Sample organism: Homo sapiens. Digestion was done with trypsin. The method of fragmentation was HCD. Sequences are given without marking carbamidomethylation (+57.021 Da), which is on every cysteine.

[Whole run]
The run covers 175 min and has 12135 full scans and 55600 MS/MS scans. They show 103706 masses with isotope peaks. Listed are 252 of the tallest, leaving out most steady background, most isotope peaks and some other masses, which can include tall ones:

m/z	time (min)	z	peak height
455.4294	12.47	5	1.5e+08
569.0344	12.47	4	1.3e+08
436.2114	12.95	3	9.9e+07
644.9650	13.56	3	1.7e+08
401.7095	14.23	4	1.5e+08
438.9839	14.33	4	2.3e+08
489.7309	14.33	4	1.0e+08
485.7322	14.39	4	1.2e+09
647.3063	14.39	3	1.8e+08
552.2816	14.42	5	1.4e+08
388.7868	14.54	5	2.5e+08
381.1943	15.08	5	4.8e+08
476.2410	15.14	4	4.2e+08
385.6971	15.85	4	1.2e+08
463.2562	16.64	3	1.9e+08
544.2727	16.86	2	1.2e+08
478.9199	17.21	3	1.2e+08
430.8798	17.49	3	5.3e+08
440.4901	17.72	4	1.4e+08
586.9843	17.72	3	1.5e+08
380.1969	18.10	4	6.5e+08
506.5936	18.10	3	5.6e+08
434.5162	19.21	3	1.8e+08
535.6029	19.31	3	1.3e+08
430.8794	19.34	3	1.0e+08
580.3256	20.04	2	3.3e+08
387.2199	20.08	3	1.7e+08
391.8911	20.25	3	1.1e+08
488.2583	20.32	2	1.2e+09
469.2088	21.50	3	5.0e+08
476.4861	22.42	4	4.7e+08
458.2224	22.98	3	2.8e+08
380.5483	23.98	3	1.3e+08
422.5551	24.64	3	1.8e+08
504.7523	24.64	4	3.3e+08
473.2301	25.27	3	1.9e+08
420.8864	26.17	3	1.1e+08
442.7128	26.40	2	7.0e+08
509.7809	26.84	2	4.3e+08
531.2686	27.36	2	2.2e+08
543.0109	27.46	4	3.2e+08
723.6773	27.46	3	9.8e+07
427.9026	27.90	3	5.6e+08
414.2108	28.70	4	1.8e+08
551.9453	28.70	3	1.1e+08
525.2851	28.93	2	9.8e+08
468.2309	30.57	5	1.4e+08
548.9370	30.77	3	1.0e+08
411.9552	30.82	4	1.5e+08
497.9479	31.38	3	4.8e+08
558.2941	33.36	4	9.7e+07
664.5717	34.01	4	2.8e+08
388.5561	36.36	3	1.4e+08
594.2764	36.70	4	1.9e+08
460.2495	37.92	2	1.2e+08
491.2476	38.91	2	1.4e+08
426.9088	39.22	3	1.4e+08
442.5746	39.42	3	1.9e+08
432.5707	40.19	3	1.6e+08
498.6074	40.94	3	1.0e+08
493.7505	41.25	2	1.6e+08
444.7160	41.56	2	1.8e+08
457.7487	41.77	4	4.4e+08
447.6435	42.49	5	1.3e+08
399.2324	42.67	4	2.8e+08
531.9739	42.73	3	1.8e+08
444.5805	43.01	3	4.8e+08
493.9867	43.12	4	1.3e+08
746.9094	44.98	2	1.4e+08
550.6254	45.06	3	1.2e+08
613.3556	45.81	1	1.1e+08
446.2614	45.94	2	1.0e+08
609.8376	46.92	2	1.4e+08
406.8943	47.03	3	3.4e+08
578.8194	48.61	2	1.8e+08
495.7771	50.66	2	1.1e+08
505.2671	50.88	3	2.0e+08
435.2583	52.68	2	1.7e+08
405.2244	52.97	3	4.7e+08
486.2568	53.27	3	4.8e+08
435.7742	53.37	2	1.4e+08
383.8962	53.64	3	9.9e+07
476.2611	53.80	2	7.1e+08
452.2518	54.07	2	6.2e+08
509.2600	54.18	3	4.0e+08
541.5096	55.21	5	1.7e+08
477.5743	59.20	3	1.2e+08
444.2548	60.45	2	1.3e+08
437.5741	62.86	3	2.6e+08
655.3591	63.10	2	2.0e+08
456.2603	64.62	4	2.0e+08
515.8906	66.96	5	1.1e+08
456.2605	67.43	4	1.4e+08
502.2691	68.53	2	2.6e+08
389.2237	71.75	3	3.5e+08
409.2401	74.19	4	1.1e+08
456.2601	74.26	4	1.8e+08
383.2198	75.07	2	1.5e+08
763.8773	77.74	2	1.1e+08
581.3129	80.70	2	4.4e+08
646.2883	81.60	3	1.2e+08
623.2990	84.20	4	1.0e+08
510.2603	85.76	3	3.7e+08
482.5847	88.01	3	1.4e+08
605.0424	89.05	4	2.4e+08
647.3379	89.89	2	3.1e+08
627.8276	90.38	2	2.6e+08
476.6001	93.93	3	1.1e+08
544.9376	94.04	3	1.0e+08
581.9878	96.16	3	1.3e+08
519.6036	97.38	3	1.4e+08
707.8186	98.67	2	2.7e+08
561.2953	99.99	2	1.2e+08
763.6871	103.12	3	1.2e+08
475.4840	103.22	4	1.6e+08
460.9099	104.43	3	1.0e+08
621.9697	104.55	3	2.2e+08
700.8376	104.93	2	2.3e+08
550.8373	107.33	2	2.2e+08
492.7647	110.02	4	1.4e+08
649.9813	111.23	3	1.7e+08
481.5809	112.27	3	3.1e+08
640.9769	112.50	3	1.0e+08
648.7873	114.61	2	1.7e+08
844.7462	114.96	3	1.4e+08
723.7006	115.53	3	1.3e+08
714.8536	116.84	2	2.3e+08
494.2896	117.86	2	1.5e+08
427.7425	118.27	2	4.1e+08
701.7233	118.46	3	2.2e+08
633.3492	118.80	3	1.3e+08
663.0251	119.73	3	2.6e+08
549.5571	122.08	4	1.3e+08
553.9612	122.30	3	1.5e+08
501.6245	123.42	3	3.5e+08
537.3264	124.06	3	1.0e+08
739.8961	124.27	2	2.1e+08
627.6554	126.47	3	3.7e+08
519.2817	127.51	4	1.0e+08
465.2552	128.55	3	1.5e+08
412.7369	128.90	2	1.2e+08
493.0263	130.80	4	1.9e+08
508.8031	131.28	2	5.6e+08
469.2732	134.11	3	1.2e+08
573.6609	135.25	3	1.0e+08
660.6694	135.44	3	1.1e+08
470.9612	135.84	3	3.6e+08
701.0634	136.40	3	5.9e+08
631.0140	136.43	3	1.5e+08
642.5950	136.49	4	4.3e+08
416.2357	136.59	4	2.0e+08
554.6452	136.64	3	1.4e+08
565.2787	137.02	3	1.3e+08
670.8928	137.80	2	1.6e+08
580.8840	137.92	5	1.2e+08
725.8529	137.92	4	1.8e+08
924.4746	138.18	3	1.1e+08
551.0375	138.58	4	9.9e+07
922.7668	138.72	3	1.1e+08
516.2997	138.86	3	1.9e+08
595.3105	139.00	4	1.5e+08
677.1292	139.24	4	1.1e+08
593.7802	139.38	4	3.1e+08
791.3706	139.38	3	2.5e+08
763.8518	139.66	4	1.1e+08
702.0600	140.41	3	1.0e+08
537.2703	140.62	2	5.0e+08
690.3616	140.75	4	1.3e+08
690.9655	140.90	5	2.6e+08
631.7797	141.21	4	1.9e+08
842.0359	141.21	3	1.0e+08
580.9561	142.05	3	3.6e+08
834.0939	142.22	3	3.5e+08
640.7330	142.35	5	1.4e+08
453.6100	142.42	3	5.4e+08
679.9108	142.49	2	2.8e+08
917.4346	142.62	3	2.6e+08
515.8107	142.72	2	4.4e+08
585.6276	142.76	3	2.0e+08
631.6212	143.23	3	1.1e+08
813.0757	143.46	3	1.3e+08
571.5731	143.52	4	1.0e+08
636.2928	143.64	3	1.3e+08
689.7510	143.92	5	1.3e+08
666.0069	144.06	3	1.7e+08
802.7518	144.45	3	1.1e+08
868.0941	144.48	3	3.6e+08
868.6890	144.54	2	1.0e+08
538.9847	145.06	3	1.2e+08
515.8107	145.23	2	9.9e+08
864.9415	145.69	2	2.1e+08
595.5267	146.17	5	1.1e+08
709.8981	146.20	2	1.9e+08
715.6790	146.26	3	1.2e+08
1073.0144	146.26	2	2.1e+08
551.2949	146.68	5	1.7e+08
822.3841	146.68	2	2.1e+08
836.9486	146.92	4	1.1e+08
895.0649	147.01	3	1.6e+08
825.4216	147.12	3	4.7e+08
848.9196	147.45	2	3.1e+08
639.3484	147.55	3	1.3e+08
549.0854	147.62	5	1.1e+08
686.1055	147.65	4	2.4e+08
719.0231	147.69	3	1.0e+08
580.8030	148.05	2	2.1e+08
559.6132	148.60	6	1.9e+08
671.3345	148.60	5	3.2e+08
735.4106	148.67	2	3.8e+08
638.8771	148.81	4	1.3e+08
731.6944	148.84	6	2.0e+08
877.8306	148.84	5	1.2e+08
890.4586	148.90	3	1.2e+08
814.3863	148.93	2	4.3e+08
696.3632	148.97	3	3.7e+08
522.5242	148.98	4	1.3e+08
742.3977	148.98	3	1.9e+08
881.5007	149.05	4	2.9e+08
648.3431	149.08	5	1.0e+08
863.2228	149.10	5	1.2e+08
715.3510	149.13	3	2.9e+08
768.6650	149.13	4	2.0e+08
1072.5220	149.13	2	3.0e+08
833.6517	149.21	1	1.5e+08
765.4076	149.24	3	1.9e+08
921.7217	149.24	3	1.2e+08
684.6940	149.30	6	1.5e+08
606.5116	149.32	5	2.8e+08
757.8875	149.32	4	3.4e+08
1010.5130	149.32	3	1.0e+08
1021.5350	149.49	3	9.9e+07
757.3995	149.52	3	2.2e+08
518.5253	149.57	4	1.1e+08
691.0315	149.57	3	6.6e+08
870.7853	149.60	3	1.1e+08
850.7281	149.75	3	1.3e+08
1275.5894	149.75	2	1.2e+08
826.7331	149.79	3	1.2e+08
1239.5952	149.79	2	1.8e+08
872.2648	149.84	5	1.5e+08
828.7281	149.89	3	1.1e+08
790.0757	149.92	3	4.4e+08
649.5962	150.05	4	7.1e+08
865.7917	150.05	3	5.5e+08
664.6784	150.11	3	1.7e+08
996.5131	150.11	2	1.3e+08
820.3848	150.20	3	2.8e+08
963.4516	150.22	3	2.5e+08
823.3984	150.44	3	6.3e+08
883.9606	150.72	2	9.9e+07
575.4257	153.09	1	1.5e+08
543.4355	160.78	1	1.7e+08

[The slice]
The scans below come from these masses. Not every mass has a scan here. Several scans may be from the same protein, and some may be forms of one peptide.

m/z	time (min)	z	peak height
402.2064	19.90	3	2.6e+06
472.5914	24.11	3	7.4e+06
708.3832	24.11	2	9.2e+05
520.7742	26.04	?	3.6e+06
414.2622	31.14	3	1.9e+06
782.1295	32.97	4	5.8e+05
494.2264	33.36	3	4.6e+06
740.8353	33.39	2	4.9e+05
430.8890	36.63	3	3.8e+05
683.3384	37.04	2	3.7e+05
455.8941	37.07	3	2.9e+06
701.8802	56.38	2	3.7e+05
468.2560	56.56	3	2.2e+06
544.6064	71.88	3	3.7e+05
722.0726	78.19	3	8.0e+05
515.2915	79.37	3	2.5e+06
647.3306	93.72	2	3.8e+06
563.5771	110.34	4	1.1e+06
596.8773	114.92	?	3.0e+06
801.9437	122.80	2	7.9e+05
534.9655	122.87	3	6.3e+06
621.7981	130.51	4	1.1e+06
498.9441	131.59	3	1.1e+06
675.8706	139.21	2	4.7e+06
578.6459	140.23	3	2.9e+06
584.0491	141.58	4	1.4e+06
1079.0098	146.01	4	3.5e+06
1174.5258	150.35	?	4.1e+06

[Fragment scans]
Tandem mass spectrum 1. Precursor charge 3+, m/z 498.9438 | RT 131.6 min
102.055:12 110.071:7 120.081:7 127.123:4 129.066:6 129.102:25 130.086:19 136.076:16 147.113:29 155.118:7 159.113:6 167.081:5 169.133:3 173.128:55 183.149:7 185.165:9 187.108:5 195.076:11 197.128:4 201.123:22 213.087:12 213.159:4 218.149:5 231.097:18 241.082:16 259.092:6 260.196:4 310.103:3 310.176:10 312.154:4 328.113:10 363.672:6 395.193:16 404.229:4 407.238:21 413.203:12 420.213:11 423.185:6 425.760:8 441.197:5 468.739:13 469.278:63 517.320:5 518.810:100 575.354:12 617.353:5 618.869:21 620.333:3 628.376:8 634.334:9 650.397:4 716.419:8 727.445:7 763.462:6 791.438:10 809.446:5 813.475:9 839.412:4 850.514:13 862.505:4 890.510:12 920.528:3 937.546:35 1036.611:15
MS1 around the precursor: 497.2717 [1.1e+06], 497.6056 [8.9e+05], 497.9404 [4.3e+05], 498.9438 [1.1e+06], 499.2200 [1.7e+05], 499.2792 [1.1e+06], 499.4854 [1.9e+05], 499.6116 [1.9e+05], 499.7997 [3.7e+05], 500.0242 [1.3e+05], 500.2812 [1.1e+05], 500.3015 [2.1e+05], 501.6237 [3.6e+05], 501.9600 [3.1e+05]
What each peak is: y1 (147.113), y2 (310.176), y5 (650.397), y7 (850.514), y7++ (425.760), y8 (937.546), y8++ (469.278), y9 (1036.611), y9++ (518.810), y10++ (575.354), y11++ (618.869), b2 (259.092), y1-H2O (129.102), y1-NH3 (130.086), y8-NH3 (920.528), b2-H2O (241.082), b3-H2O (328.113), b4-H2O (441.197), a1 (102.055), a2 (231.097), VS-CO internal (159.113), SI-CO internal (173.128), IV-CO internal (185.165), VS internal (187.108), SI internal (201.123), IV internal (213.159), imm(Y) (136.076)
Peptide matches: {"EESIVSSLRLAYK": "confident"}
From: ADP-ribosylation factor GTPase-activating protein 3 (ARFGAP3, Q9NP61)

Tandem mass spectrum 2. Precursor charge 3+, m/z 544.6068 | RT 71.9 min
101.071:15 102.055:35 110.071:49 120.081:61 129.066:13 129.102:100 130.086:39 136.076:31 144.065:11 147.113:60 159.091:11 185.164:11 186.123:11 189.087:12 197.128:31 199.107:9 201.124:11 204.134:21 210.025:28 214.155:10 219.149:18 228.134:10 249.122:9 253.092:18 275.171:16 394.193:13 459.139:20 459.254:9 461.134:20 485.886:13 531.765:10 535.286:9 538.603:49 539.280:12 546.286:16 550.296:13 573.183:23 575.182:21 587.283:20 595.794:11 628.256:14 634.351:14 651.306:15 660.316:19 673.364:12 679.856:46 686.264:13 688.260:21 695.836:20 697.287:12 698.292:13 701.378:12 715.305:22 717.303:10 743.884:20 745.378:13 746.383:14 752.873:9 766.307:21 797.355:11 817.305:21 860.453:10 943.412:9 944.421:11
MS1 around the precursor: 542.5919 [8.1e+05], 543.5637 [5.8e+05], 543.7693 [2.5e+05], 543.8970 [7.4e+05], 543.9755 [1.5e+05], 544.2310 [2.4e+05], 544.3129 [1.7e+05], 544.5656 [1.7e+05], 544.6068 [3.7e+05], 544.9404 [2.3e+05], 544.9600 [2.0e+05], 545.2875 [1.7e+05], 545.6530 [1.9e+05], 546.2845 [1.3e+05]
What each peak is: y1 (147.113), y8++ (531.765), y9++ (595.794), y10++ (660.316), y11++ (695.836), y1-H2O (129.102), y1-NH3 (130.086), y9-NH3++ (587.283), y10-H2O++ (651.306), a1 (101.071), a2 (214.155), precursor-H2O+++ (538.603), imm(E) (102.055)
Peptide matches: {"QLAEQEELERQMK": "probable"}
From: Switch-associated protein 70 (SWAP70, Q9UH65)

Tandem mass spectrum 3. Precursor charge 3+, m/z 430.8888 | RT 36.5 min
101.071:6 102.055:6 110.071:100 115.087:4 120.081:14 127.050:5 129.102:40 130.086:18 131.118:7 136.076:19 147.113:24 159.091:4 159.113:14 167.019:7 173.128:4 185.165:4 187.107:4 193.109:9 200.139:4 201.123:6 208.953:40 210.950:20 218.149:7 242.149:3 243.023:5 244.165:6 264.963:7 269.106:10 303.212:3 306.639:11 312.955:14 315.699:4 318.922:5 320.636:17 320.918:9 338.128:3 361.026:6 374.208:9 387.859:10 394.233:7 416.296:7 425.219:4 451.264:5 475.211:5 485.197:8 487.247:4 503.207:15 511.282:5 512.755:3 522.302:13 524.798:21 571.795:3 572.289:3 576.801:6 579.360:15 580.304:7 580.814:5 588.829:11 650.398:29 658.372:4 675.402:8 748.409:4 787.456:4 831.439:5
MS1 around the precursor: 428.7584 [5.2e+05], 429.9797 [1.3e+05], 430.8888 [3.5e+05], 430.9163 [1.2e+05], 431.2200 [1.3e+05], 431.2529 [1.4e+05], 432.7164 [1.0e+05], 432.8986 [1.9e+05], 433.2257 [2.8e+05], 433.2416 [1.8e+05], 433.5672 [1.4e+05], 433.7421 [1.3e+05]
What each peak is: y1 (147.113), y2 (303.212), y3 (416.296), y4 (579.360), y5 (650.398), y6 (787.456), y6++ (394.233), y8++ (511.282), y9++ (576.801), b2 (269.106), b4 (503.207), b5++ (320.636), y1-H2O (129.102), y1-NH3 (130.086), y3-NH3++ (200.139), b3-H2O (338.128), b4-H2O (485.197), a4 (475.211), imm(H) (110.071), imm(F) (120.081), imm(Y) (136.076)
Peptide matches: {"HMSFHAYIRK picked at isotope +1": "probable"}
From: Nuclear protein localization protein 4 homolog (NPLOC4, Q8TAT6)

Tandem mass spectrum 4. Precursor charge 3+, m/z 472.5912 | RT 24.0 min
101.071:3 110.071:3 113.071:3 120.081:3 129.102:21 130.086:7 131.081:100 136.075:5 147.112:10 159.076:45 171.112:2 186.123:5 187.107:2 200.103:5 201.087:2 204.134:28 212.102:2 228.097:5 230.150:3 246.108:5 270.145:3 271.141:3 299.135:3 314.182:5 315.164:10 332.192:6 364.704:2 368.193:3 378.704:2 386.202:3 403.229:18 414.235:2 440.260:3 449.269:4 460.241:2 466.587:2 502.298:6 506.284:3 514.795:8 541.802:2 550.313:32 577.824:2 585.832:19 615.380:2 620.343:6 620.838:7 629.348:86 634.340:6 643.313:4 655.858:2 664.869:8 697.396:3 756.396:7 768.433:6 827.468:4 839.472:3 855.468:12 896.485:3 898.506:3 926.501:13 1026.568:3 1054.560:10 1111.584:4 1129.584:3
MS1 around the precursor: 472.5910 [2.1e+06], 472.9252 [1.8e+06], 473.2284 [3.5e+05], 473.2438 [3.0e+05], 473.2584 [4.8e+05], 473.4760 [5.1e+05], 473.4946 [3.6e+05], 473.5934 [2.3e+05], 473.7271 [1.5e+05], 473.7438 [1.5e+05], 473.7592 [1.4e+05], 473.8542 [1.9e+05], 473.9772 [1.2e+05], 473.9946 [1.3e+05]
What each peak is: y1 (147.112), y2 (204.134), y3 (332.192), y4 (403.229), y5 (502.298), y6 (615.380), y9++ (514.795), y10++ (550.313), y11++ (585.832), y12++ (629.348), y13++ (664.869), b2 (159.076), b3 (246.108), y1-H2O (129.102), y1-NH3 (130.086), y2-H2O (186.123), y2-NH3 (187.107), y3-H2O (314.182), y3-NH3 (315.164), y4-NH3 (386.202), y9-NH3++ (506.284), y10-NH3++ (541.802), y12-H2O++ (620.343), y12-NH3++ (620.838), y13-H2O++ (655.858), b3-H2O (228.097), b4-H2O (299.135), a2 (131.081), precursor-H2O+++ (466.587), VA internal (171.112), AQ internal (200.103), AAQ internal (271.141), imm(Q) (101.071)
Peptide matches: {"SASAAQRELVAQGK": "confident"}
From: Talin-2 (TLN2, Q9Y4G6)

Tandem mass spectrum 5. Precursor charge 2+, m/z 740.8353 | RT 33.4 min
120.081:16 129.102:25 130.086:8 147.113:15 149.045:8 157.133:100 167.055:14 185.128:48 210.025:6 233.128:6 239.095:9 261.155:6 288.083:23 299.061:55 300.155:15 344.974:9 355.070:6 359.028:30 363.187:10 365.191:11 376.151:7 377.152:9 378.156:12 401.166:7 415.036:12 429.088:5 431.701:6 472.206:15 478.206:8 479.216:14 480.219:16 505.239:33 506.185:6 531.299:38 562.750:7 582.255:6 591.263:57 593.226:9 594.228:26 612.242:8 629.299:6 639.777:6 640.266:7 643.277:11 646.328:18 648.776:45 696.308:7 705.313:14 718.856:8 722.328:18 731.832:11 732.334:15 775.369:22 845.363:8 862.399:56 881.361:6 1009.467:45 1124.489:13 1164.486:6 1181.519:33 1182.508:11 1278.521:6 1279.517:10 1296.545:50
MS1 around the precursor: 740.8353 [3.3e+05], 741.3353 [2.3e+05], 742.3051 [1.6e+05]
What each peak is: y1 (147.113), y2 (261.155), y4 (531.299), y5 (646.328), y6 (775.369), y7 (862.399), y7++ (431.701), y8 (1009.467), y8++ (505.239), y9 (1124.489), y9++ (562.750), y10 (1181.519), y10++ (591.263), y11 (1296.545), y11++ (648.776), y12++ (705.313), b2 (185.128), b3 (300.155), b5 (472.206), y1-H2O (129.102), y1-NH3 (130.086), y5-NH3 (629.299), y10-NH3 (1164.486), y10-H2O++ (582.255), y11-H2O (1278.521), y11-NH3 (1279.517), y11-H2O++ (639.777), y11-NH3++ (640.266), y12-H2O++ (696.308), a2 (157.133), precursor-H2O++ (731.832), DGD internal (288.083), LDGD internal (401.166), imm(F) (120.081), precursor-H2O++ 13C (732.334)
Peptide matches: {"ALDGDFSEDNRNK": "confident"}
From: Talin-2 (TLN2, Q9Y4G6)

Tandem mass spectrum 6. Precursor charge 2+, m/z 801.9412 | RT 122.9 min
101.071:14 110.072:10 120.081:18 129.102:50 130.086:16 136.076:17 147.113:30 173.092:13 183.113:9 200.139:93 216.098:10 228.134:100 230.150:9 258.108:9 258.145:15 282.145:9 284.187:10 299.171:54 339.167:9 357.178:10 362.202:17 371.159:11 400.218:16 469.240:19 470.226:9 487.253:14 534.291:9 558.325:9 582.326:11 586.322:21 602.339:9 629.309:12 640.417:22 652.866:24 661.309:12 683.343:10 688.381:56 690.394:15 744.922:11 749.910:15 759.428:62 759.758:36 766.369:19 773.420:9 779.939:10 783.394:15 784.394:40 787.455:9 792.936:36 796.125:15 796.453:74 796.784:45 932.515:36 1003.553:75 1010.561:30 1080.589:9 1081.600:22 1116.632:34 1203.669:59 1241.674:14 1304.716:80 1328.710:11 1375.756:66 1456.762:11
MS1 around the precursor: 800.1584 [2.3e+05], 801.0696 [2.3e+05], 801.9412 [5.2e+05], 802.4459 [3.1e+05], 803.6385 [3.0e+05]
What each peak is: y1 (147.113), y3 (362.202), y5 (534.291), y6 (690.394), y8 (932.515), y9 (1003.553), y10 (1116.632), y11 (1203.669), y11++ (602.339), y12 (1304.716), y12++ (652.866), y13 (1375.756), y13++ (688.381), y14++ (744.922), b2 (228.134), b3 (299.171), b4 (400.218), b5 (487.253), b12 (1241.674), b13 (1328.710), b14 (1456.762), y1-H2O (129.102), y1-NH3 (130.086), y2-NH3 (258.145), b3-NH3 (282.145), b5-H2O (469.240), b5-NH3 (470.226), b6-H2O (582.326), b8-NH3 (783.394), a2 (200.139), precursor-H2O++ (792.936), AT internal (173.092), SQ internal (216.098), imm(Q) (101.071)
Peptide matches: {"NLATSLAELRTASQK": "confident"}
From: Talin-2 (TLN2, Q9Y4G6)

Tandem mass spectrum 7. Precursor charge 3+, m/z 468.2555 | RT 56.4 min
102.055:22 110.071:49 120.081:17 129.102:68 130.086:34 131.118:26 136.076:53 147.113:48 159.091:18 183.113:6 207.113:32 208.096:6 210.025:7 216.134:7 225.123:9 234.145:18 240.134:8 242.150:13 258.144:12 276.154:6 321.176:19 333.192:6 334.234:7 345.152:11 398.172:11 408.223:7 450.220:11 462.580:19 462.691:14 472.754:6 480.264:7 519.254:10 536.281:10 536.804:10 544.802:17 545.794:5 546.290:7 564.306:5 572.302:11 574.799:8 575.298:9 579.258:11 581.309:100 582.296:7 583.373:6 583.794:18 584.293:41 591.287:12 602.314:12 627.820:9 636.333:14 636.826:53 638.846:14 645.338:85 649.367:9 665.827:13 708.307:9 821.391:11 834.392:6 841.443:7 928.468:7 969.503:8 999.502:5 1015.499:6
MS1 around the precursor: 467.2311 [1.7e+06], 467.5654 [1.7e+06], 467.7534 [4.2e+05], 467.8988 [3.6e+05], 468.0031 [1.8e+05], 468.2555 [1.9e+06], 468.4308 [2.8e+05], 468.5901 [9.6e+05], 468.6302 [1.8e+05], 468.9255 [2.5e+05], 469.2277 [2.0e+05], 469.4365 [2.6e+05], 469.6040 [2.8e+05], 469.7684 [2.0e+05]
What each peak is: y1 (147.113), y2 (234.145), y3 (321.176), y4 (450.220), y5 (579.258), y6 (708.307), y7 (821.391), y9++ (545.794), y10++ (581.309), y11++ (645.338), b2 (242.150), y1-H2O (129.102), y1-NH3 (130.086), y2-H2O (216.134), y10-H2O++ (572.302), y11-H2O++ (636.333), y11-NH3++ (636.826), b2-NH3 (225.123), precursor-NH3+++ (462.580), imm(E) (102.055)
Peptide matches: {"LQARLLEEESSK": "confident"}
From: Switch-associated protein 70 (SWAP70, Q9UH65)

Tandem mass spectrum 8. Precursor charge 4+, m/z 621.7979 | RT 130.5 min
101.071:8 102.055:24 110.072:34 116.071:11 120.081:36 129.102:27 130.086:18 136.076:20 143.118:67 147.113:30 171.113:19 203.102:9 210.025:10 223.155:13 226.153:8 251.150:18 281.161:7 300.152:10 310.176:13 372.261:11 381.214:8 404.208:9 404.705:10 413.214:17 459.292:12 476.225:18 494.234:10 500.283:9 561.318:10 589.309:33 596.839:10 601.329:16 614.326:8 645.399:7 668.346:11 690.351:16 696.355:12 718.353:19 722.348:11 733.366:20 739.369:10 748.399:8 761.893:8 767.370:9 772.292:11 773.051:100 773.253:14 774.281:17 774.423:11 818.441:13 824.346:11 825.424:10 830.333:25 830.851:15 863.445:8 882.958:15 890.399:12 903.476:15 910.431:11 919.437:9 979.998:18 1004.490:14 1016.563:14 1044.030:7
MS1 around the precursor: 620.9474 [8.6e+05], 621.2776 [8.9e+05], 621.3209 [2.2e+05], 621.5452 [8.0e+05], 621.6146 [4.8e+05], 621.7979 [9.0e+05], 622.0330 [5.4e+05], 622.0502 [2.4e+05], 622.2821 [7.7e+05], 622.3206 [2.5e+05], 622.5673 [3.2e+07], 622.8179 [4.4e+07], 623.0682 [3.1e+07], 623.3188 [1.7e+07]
What each peak is: y1 (147.113), y3 (372.261), y4 (459.292), y6 (645.399), y8 (903.476), y9 (1016.563), y12++ (668.346), b4 (476.225), b5 (589.309), b6 (718.353), b8 (890.399), y1-H2O (129.102), y1-NH3 (130.086), a5 (561.318), imm(E) (102.055), imm(F) (120.081)
Peptide matches: {"DRFGLEGDEESTMLEESVSPKK picked at isotope +1": "confident"}
From: Talin-2 (TLN2, Q9Y4G6)

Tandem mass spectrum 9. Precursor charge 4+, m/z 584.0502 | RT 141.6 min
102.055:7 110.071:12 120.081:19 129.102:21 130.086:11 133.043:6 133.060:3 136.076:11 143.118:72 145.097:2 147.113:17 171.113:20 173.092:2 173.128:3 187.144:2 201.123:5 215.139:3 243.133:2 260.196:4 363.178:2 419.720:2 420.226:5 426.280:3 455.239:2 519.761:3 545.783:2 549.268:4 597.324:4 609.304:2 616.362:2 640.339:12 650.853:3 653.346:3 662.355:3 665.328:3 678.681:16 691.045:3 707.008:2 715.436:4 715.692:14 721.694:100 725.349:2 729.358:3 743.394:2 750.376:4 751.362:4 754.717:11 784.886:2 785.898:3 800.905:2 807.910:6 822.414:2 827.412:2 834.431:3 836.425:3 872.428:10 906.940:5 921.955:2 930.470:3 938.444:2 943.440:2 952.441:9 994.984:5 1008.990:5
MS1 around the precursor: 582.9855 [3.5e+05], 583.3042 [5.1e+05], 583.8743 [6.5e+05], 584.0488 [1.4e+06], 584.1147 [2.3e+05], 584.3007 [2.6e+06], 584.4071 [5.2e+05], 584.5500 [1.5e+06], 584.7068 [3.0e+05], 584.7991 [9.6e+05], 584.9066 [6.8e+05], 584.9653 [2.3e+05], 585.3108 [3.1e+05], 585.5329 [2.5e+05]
What each peak is: y1 (147.113), y2 (260.196), y3 (420.226), y4 (549.268), y5 (662.355), y7 (834.431), y16+++ (597.324), y17+++ (640.339), y18+++ (678.681), y19+++ (721.694), y20+++ (754.717), b2 (171.113), b14++ (750.376), b15++ (785.898), b16++ (836.425), y1-H2O (129.102), y1-NH3 (130.086), b16-H2O++ (827.412), a2 (143.118), AT-CO internal (145.097), AT internal (173.092), TI-CO internal (187.144), TI internal (215.139), LE internal (243.133), imm(E) (102.055), imm(C(cam)) (133.043)
Peptide matches: {"AVEDEATRGTRALEATIECIK": "confident"}
From: Talin-2 (TLN2, Q9Y4G6)

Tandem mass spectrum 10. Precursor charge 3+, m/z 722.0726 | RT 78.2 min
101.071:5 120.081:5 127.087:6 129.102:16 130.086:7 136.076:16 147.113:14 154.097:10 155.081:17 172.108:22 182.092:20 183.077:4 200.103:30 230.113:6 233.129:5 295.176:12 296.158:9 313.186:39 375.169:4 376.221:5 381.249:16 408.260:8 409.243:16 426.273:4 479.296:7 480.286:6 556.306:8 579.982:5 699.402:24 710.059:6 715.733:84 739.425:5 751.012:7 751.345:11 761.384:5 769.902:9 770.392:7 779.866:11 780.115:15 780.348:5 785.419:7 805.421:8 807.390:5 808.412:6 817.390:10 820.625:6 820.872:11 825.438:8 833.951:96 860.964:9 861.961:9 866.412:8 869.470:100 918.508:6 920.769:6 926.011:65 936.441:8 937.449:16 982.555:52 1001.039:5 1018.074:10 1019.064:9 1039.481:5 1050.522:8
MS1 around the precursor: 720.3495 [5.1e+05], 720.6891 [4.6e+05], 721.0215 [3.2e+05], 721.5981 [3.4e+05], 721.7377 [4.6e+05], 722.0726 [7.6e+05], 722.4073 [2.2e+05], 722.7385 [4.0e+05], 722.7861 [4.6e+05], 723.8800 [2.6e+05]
What each peak is: y1 (147.113), y12++ (699.402), y14++ (785.419), y15++ (833.951), y16++ (869.470), y17++ (926.011), y18++ (982.555), y19++ (1018.074), b2 (200.103), b3 (313.186), b4 (426.273), y1-H2O (129.102), y1-NH3 (130.086), y15-NH3++ (825.438), y16-NH3++ (860.964), b2-H2O (182.092), b2-NH3 (183.077), b3-H2O (295.176), b3-NH3 (296.158), b4-H2O (408.260), b4-NH3 (409.243), b5-H2O (479.296), b5-NH3 (480.286), a1 (101.071), a2 (172.108), precursor-H2O+++ (715.733), PG-CO internal (127.087), PG internal (155.081)
Peptide matches: {"QALIAPGDAERQQRLAQVAK picked at isotope +1": "probable"}
From: Talin-2 (TLN2, Q9Y4G6)

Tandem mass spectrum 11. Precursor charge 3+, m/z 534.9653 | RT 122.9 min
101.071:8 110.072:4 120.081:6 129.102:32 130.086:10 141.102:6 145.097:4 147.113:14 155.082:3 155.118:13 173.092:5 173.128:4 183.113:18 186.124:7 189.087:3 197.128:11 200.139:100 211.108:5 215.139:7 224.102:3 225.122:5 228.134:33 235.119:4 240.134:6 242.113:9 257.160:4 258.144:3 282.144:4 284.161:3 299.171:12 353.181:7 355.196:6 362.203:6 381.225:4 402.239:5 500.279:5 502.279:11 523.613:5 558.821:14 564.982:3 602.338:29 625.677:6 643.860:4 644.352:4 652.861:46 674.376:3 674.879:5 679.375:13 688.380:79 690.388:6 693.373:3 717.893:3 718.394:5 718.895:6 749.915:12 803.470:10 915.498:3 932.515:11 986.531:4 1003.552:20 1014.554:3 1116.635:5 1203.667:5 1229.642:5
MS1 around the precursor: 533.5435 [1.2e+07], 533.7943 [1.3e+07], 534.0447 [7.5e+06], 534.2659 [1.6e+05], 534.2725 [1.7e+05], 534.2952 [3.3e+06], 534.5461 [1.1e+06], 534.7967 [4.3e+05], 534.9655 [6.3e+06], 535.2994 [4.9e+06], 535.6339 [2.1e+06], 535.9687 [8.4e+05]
Same neutral mass as scan 6, in a different charge state and at about the same time. Recurring here: scan 6's y6, y8, y9, y10, y11, y11++, y12++ and y13++.
What each peak is: y1 (147.113), y3 (362.203), y6 (690.388), y7 (803.470), y7++ (402.239), y8 (932.515), y9 (1003.552), y9++ (502.279), y10 (1116.635), y10++ (558.821), y11 (1203.667), y11++ (602.338), y12++ (652.861), y13++ (688.380), b2 (228.134), b3 (299.171), y1-H2O (129.102), y1-NH3 (130.086), y2-H2O (257.160), y2-NH3 (258.144), y3-NH3++ (173.092), y9-NH3 (986.531), y12-H2O++ (643.860), y12-NH3++ (644.352), y13-H2O++ (679.375), b2-NH3 (211.108), b3-NH3 (282.144), a2 (200.139), TS internal (189.087), ELRT internal (500.279), imm(Q) (101.071)
Peptide matches: {"NLATSLAELRTASQK": "confident"}
From: Talin-2 (TLN2, Q9Y4G6)

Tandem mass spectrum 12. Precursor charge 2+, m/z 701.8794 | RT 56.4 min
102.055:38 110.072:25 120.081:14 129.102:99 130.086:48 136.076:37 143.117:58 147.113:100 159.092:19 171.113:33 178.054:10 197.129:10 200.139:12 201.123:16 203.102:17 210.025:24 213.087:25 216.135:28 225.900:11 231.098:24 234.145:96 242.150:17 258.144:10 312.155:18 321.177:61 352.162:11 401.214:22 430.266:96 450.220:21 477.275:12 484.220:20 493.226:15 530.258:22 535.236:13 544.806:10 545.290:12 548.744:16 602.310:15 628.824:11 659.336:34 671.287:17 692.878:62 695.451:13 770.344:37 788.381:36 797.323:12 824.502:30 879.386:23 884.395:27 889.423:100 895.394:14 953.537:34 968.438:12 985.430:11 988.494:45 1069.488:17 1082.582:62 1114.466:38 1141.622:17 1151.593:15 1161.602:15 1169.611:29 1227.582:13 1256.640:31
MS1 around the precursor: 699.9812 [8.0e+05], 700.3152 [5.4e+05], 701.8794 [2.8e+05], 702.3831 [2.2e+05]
The same neutral mass as scan 7, in a different charge state and at about the same time. Shared peaks include scan 7's b2, y1, y2, y3 and y4.
What each peak is: y1 (147.113), y2 (234.145), y3 (321.177), y4 (450.220), y10 (1161.602), b2 (242.150), b6 (695.451), b7 (824.502), b8 (953.537), b8++ (477.275), b9 (1082.582), b10 (1169.611), b11 (1256.640), b11++ (628.824), y1-H2O (129.102), y1-NH3 (130.086), y2-H2O (216.135), b10-H2O (1151.593), a10 (1141.622), precursor-H2O++ (692.878), imm(E) (102.055)
Peptide matches: {"LQARLLEEESSK": "confident"}
From: Switch-associated protein 70 (SWAP70, Q9UH65)
Probably mixed in: AVSM[+15.9949]HEVNTEVTENDPVSK (3+, m/z 701.33): b2 (171.113), b3 (258.144), y4 (430.266), y5 (545.290), y6 (659.336), b7 (770.344), y7 (788.381), b8 (884.395), y8 (889.423), y9 (988.494)

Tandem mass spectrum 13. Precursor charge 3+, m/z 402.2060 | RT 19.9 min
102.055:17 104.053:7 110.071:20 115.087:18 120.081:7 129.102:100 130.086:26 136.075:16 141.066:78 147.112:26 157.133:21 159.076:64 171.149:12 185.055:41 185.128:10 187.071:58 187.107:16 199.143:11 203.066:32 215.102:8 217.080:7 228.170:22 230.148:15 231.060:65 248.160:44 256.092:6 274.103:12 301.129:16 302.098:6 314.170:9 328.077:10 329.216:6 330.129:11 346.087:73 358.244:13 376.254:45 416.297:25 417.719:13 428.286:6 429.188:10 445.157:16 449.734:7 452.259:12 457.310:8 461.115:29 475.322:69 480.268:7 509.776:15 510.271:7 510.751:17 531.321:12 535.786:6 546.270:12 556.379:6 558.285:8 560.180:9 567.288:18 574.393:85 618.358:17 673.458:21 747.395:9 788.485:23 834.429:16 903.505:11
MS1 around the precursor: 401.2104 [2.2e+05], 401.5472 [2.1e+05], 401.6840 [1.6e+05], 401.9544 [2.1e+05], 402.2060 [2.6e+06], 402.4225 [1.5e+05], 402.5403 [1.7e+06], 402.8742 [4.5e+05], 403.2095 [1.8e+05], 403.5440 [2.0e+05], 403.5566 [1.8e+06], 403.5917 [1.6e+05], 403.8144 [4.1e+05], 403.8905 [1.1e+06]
What each peak is: y1 (147.112), y2 (248.160), y3 (376.254), y4 (475.322), y5 (574.393), y6 (673.458), y7 (788.485), y8 (903.505), y8++ (452.259), y9++ (509.776), y10++ (567.288), b2 (187.071), b3 (302.098), y1-H2O (129.102), y1-NH3 (130.086), y2-H2O (230.148), y3-H2O (358.244), y4-H2O (457.310), y5-H2O (556.379), y10-H2O++ (558.285), a2 (159.076), a3 (274.103), VV-CO internal (171.149), DV-CO internal (187.107), VV internal (199.143), DD-CO internal (203.066), DV internal (215.102), VK internal (228.170), DD internal (231.060), DVV internal (314.170), VKT internal (329.216), DDV internal (330.129), DDD internal (346.087), VVKT internal (428.286), DDDV internal (445.157), DDDD internal (461.115)
Peptide matches: {"ADDDDVVVKTK": "confident"}
From: Talin-2 (TLN2, Q9Y4G6)

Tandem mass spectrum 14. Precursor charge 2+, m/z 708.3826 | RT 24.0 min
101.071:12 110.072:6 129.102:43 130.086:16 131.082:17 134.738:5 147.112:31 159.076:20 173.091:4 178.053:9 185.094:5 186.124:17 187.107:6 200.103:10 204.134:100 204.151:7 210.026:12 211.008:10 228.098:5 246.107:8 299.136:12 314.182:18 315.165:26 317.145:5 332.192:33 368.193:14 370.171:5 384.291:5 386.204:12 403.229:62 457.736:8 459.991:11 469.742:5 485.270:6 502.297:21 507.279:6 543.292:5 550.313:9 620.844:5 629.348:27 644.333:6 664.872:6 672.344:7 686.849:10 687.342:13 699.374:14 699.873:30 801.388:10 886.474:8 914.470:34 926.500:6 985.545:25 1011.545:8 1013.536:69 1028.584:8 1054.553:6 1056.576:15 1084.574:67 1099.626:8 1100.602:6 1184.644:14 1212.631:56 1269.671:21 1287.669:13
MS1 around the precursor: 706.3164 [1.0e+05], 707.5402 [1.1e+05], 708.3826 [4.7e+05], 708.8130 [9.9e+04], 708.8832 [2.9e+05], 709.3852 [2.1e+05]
Same neutral mass as scan 4, in a different charge state and at about the same time. The peaks in common include that scan's y1, y2, y3, y4, y5, y10++, y12++ and y13++.
What each peak is: y1 (147.112), y2 (204.134), y3 (332.192), y4 (403.229), y5 (502.297), y9 (1028.584), y10 (1099.626), y10++ (550.313), y12++ (629.348), y13++ (664.872), b2 (159.076), b3 (246.107), b4 (317.145), b7 (672.344), b8 (801.388), b9 (914.470), b9++ (457.736), b10 (1013.536), b11 (1084.574), b12 (1212.631), y1-H2O (129.102), y1-NH3 (130.086), y2-H2O (186.124), y2-NH3 (187.107), y3-H2O (314.182), y3-NH3 (315.165), y4-NH3 (386.204), y5-NH3 (485.270), b3-H2O (228.098), b4-H2O (299.136), b5-H2O (370.171), a2 (131.082), a9 (886.474), a10 (985.545), a11 (1056.576), a12 (1184.644), precursor-H2O++ (699.374), precursor-NH3++ (699.873), AQ internal (200.103), imm(Q) (101.071)
Peptide matches: {"SASAAQRELVAQGK": "confident"}
From: Talin-2 (TLN2, Q9Y4G6)

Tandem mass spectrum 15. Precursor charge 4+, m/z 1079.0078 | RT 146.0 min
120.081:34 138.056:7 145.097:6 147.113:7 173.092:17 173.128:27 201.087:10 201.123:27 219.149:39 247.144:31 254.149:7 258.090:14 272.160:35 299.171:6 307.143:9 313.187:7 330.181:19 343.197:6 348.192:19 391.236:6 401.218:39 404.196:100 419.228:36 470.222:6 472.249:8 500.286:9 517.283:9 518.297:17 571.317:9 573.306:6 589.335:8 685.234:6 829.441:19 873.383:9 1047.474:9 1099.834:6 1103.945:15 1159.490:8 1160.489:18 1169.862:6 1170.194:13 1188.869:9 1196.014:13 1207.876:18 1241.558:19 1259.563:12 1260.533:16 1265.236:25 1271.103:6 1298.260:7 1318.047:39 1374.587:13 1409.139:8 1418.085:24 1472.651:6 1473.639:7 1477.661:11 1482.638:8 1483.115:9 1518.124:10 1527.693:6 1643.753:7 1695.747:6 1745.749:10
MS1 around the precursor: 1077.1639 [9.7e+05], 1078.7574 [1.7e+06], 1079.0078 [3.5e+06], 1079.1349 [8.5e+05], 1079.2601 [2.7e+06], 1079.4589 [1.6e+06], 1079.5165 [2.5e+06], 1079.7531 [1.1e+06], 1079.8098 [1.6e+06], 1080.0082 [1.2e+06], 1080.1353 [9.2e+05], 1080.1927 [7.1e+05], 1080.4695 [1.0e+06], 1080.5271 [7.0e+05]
What each peak is: y1 (147.113), y2 (307.143), y3 (404.196), y4 (517.283), y17++ (1047.474), y21++ (1271.103), y23++ (1409.139), y24++ (1477.661), y29+++ (1169.862), y30+++ (1188.869), y31+++ (1207.876), y32+++ (1241.558), y33+++ (1265.236), y34+++ (1298.260), b2 (247.144), b3 (348.192), b4 (419.228), b5 (518.297), b6 (589.335), b3-H2O (330.181), b4-H2O (401.218), b5-H2O (500.286), b6-H2O (571.317), a2 (219.149), a4 (391.236), TA-CO internal (145.097), TA internal (173.092), VT-CO internal (173.128), VT internal (201.123), VTA-H2O internal (254.149), PC internal (258.090), VTA internal (272.160), TAVA internal (343.197), imm(F) (120.081), y29+++ 13C (1170.194)
Peptide matches: {"FVTAVATGGPDNQVHFEGYQVSNQCMALVRDECLLPCK picked at isotope +2": "probable", "FVTAVATGGPDN[+0.9840]QVHFEGYQVSNQCMALVRDECLLPCK picked at isotope +1": "unlikely"}
From: Nuclear protein localization protein 4 homolog (NPLOC4, Q8TAT6)

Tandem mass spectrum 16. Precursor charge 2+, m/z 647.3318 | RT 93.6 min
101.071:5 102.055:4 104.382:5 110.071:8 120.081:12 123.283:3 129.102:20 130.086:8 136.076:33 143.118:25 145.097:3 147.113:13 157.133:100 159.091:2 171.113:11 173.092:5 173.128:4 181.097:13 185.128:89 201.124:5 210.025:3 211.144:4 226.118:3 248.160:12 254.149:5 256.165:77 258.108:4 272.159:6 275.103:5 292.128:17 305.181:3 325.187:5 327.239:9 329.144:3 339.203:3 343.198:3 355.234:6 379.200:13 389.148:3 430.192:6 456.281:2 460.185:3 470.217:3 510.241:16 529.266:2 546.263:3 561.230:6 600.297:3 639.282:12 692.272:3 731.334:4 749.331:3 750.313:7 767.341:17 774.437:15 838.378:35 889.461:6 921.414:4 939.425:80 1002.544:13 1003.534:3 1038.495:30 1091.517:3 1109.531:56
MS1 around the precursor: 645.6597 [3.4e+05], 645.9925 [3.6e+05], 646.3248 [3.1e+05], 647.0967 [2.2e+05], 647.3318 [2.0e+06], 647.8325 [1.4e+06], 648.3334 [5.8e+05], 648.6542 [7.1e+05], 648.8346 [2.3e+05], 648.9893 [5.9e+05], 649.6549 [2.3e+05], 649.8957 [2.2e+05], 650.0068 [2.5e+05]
What each peak is: y1 (147.113), y2 (248.160), y3 (379.200), y4 (510.241), y5 (639.282), y6 (767.341), y7 (838.378), y8 (939.425), y8++ (470.217), y9 (1038.495), y10 (1109.531), b2 (185.128), b3 (256.165), b4 (355.234), b5 (456.281), y1-H2O (129.102), y1-NH3 (130.086), y6-H2O (749.331), y6-NH3 (750.313), y8-H2O (921.414), y10-H2O (1091.517), y10-H2O++ (546.263), a2 (157.133), a4 (327.239), AV-CO internal (143.118), TA-CO internal (145.097), AV internal (171.113), TA internal (173.092), VT-CO internal (173.128), VT internal (201.124), AVT-H2O internal (254.149), QE internal (258.108), AVT internal (272.159), AQE internal (329.144), AVTA internal (343.198), QEM internal (389.148), TAQE internal (430.192), AQEM internal (460.185), imm(Q) (101.071), imm(E) (102.055)
Peptide matches: {"AIAVTAQEMMTK": "confident"}
From: Talin-2 (TLN2, Q9Y4G6)

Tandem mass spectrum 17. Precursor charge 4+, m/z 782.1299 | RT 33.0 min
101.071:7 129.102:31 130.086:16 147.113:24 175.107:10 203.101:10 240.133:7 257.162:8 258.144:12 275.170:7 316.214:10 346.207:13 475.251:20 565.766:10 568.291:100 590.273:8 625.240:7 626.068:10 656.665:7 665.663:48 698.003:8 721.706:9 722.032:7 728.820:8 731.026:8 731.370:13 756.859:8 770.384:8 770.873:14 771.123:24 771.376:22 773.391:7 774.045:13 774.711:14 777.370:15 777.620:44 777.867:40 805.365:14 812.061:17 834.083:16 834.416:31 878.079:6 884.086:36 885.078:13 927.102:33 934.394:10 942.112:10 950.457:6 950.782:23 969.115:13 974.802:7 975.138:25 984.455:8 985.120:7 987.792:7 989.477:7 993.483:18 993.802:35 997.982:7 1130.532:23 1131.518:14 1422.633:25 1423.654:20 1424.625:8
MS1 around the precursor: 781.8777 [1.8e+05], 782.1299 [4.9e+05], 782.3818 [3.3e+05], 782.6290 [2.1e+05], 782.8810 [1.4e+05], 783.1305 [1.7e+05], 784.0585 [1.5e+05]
What each peak is: y1 (147.113), y2 (275.170), y3 (346.207), y4 (475.251), y5 (590.273), y7 (805.365), y8 (934.394), y10 (1130.532), y10++ (565.766), y12 (1422.633), y21+++ (834.083), y25+++ (974.802), b2 (203.101), b6 (625.240), b15+++ (568.291), b17++ (997.982), b17+++ (665.663), b18+++ (698.003), b19+++ (731.026), b20+++ (774.045), b21+++ (812.061), b23+++ (884.086), b24+++ (927.102), b25+++ (950.782), b26+++ (993.483), y1-H2O (129.102), y1-NH3 (130.086), y2-NH3 (258.144), b17-NH3++ (989.477), a2 (175.107), precursor-H2O++++ (777.370), precursor-NH3++++ (777.620), imm(Q) (101.071), precursor-NH3++++ 13C (777.867), y21+++ 13C (834.416), y25+++ 13C (975.138)
Peptide matches: {"TTGYSDRPTARRKPDYEPVENTDEAQK picked at isotope +1": "confident"}
From: ADP-ribosylation factor GTPase-activating protein 3 (ARFGAP3, Q9NP61)

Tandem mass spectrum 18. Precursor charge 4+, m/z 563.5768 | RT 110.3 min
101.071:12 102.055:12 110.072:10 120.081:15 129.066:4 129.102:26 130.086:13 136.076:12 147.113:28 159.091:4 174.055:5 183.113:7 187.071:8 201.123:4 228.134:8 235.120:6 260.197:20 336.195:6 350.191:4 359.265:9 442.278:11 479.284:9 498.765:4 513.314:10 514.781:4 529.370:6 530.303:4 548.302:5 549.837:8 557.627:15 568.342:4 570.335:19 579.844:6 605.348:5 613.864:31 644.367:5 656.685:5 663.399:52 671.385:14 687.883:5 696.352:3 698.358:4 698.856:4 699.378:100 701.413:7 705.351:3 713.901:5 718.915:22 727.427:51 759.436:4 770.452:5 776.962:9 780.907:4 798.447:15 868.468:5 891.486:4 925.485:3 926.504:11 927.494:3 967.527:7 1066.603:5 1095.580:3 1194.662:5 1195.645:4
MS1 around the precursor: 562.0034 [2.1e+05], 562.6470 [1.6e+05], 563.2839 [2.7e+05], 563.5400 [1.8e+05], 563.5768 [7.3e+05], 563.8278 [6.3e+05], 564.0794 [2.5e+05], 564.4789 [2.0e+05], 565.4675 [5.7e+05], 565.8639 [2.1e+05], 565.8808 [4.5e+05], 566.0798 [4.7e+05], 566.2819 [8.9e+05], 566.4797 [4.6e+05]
What each peak is: y1 (147.113), y2 (260.197), y3 (359.265), y5 (529.370), y7 (701.413), y10++ (549.837), y11++ (613.864), y12++ (663.399), y13++ (727.427), y14++ (776.962), b4 (442.278), b5 (513.314), b6 (570.335), b7 (699.378), b7++ (350.191), b8 (798.447), b9 (926.504), y1-H2O (129.102), y1-NH3 (130.086), y11-NH3++ (605.348), y13-NH3++ (718.915), a7 (671.385), a8 (770.452), AG internal (129.066), GE internal (187.071), VQ internal (228.134), imm(Q) (101.071), imm(E) (102.055)
Peptide matches: {"SRVVAGEVQVQRLQGDAVVLK": "confident"}
From: Immunoglobulin superfamily member 8 (IGSF8, Q969P0)

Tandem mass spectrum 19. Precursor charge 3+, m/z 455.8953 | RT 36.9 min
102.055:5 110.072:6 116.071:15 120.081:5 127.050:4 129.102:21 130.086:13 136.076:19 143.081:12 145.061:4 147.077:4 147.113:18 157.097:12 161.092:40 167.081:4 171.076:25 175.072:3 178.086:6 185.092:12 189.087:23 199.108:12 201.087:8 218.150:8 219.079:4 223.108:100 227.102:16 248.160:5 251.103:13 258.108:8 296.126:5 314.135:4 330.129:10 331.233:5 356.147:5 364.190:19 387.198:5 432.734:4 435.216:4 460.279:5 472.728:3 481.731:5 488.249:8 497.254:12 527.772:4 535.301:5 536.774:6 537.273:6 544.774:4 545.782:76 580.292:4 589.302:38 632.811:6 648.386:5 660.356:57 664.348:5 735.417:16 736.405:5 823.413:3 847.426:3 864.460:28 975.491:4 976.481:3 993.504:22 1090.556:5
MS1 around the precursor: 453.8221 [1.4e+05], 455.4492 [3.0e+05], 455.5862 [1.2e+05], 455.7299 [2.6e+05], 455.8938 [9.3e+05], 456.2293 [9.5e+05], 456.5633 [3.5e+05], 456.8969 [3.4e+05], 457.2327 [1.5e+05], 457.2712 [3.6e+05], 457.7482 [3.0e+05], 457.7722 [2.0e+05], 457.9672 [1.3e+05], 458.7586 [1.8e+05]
What each peak is: y1 (147.113), y2 (248.160), y4 (535.301), y5 (648.386), y6 (735.417), y7 (864.460), y7++ (432.734), y8 (993.504), y8++ (497.254), y9 (1090.556), y9++ (545.782), y9+++ (364.190), y10++ (589.302), y11++ (632.811), b2 (189.087), y1-H2O (129.102), y1-NH3 (130.086), y2-NH3++ (116.071), y7-NH3 (847.426), y8-H2O (975.491), y8-NH3 (976.481), y8-H2O++ (488.249), y9-H2O++ (536.774), y9-NH3++ (537.273), y10-H2O++ (580.292), b2-H2O (171.076), b3-H2O (258.108), a2 (161.092), SS-CO internal (147.077), SP-CO internal (157.097), SP-H2O internal (167.081), SS internal (175.072), SP internal (185.092), PE-CO internal (199.108), PE internal (227.102), SPE-H2O internal (296.126), SPE internal (314.135), PEE internal (356.147), imm(E) (102.055)
Peptide matches: {"TSSPEESIRMTK": "confident"}
From: Talin-2 (TLN2, Q9Y4G6)

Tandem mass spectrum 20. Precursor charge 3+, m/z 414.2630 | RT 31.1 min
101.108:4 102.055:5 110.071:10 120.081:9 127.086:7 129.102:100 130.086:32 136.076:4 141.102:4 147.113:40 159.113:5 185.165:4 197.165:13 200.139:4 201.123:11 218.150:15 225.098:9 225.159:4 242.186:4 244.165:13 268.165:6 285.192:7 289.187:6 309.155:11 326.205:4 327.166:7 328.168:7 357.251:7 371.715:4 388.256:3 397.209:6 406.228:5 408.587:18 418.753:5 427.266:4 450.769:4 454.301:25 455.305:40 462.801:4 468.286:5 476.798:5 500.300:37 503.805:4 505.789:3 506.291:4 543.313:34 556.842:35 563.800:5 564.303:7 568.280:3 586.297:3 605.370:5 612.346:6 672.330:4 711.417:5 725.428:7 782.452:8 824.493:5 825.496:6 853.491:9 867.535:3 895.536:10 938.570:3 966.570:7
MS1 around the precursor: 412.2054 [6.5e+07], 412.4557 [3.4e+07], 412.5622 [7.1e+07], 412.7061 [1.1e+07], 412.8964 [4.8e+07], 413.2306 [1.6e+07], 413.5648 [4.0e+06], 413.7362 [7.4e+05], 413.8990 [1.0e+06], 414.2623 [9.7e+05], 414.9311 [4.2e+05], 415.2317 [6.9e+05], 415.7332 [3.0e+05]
What each peak is: y1 (147.113), y2 (218.150), y3 (289.187), y4 (388.256), y8++ (450.769), y9++ (500.300), y10++ (556.842), b2 (242.186), b7++ (427.266), b8++ (476.798), y1-H2O (129.102), y1-NH3 (130.086), y2-H2O (200.139), y2-NH3 (201.123), b2-NH3 (225.159), b7-NH3++ (418.753), b8-NH3++ (468.286), b9-NH3++ (503.805), a1 (101.108), precursor-NH3+++ (408.587), imm(E) (102.055)
Peptide matches: {"KIVNRLEVAAK": "confident"}
From: Talin-2 (TLN2, Q9Y4G6)

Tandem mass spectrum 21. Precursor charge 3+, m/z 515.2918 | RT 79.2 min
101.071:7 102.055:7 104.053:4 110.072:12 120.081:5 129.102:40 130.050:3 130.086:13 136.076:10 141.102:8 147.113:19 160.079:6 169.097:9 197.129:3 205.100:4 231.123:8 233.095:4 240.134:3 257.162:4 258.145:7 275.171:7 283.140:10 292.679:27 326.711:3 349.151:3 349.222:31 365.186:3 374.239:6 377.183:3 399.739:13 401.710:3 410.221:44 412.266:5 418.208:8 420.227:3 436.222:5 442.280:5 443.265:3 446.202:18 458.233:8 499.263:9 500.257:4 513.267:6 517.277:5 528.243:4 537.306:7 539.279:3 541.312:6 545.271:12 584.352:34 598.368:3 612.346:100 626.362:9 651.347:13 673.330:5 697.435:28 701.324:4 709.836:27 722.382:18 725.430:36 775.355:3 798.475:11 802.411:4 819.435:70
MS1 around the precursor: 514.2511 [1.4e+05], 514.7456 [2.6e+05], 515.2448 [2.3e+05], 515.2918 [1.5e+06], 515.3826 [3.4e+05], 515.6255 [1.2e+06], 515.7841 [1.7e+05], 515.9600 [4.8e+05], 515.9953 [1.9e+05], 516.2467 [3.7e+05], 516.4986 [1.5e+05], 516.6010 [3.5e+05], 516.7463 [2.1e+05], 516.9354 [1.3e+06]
What each peak is: y1 (147.113), y2 (275.171), y3 (374.239), y4 (537.306), y5 (651.347), y6 (722.382), y7 (819.435), y7++ (410.221), b5 (499.263), b6 (612.346), b7 (725.430), y1-NH3 (130.086), y2-H2O (257.162), y2-NH3 (258.145), y7-NH3 (802.411), y7-NH3++ (401.710), a2 (129.102), a6 (584.352), a7 (697.435), PA-CO internal (141.102), PA internal (169.097), PAN internal (283.140), ANY internal (349.151), NYV internal (377.183), PANY internal (446.202), PANYV internal (545.271), PANYVQ internal (673.330), imm(Q) (101.071), imm(E) (102.055), imm(Y) (136.076)
Peptide matches: {"VGREGIIPANYVQK": "confident"}
From: Tyrosine-protein kinase CSK (CSK, P41240)

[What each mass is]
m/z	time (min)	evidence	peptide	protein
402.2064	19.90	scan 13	ADDDDVVVKTK	TLN2
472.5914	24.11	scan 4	SASAAQRELVAQGK	TLN2
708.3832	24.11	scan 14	SASAAQRELVAQGK	TLN2
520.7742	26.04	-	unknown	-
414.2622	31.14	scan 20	KIVNRLEVAAK	TLN2
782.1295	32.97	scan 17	TTGYSDRPTARRKPDYEPVENTDEAQK picked at isotope +1	ARFGAP3
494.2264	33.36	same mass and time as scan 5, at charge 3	ALDGDFSEDNRNK	TLN2
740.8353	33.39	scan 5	ALDGDFSEDNRNK	TLN2
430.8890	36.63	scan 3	HMSFHAYIRK picked at isotope +1	NPLOC4
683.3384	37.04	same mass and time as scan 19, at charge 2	TSSPEESIRMTK	TLN2
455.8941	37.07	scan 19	TSSPEESIRMTK	TLN2
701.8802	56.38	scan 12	LQARLLEEESSK	SWAP70
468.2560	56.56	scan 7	LQARLLEEESSK	SWAP70
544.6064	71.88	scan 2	QLAEQEELERQMK	SWAP70
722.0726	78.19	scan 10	QALIAPGDAERQQRLAQVAK picked at isotope +1	TLN2
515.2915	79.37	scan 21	VGREGIIPANYVQK	CSK
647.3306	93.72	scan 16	AIAVTAQEMMTK	TLN2
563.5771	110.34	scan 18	SRVVAGEVQVQRLQGDAVVLK	IGSF8
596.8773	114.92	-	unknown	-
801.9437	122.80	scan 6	NLATSLAELRTASQK	TLN2
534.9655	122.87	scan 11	NLATSLAELRTASQK	TLN2
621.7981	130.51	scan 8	DRFGLEGDEESTMLEESVSPKK picked at isotope +1	TLN2
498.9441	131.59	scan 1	EESIVSSLRLAYK	ARFGAP3
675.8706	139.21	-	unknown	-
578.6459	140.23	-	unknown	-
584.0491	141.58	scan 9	AVEDEATRGTRALEATIECIK	TLN2
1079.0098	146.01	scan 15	FVTAVATGGPDNQVHFEGYQVSNQCMALVRDECLLPCK picked at isotope +2	NPLOC4
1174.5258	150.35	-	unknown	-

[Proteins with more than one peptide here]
- Scans 1 and 17: 2 peptides of ADP-ribosylation factor GTPase-activating protein 3 (ARFGAP3, Q9NP61). These scans cover residues 268-280 and 393-419 of its 516 residues.
- Scans 2, 7 and 12: 2 peptides of Switch-associated protein 70 (SWAP70, Q9UH65). These scans cover residues 330-342 and 449-460 of its 585 residues.
- Scans 3 and 15: 2 peptides of Nuclear protein localization protein 4 homolog (NPLOC4, Q8TAT6). These scans cover residues 161-170 and 367-404 of its 608 residues.
- Scans 4, 5, 6, 8, 9, 10, 11, 13, 14, 16, 19 and 20: 10 peptides of Talin-2 (TLN2, Q9Y4G6). These scans cover residues 410-431, 915-925, 1028-1042, 1173-1192, 1547-1559, 1864-1875, 2135-2155, 2170-2181, 2363-2376 and 2483-2493 of its 2542 residues.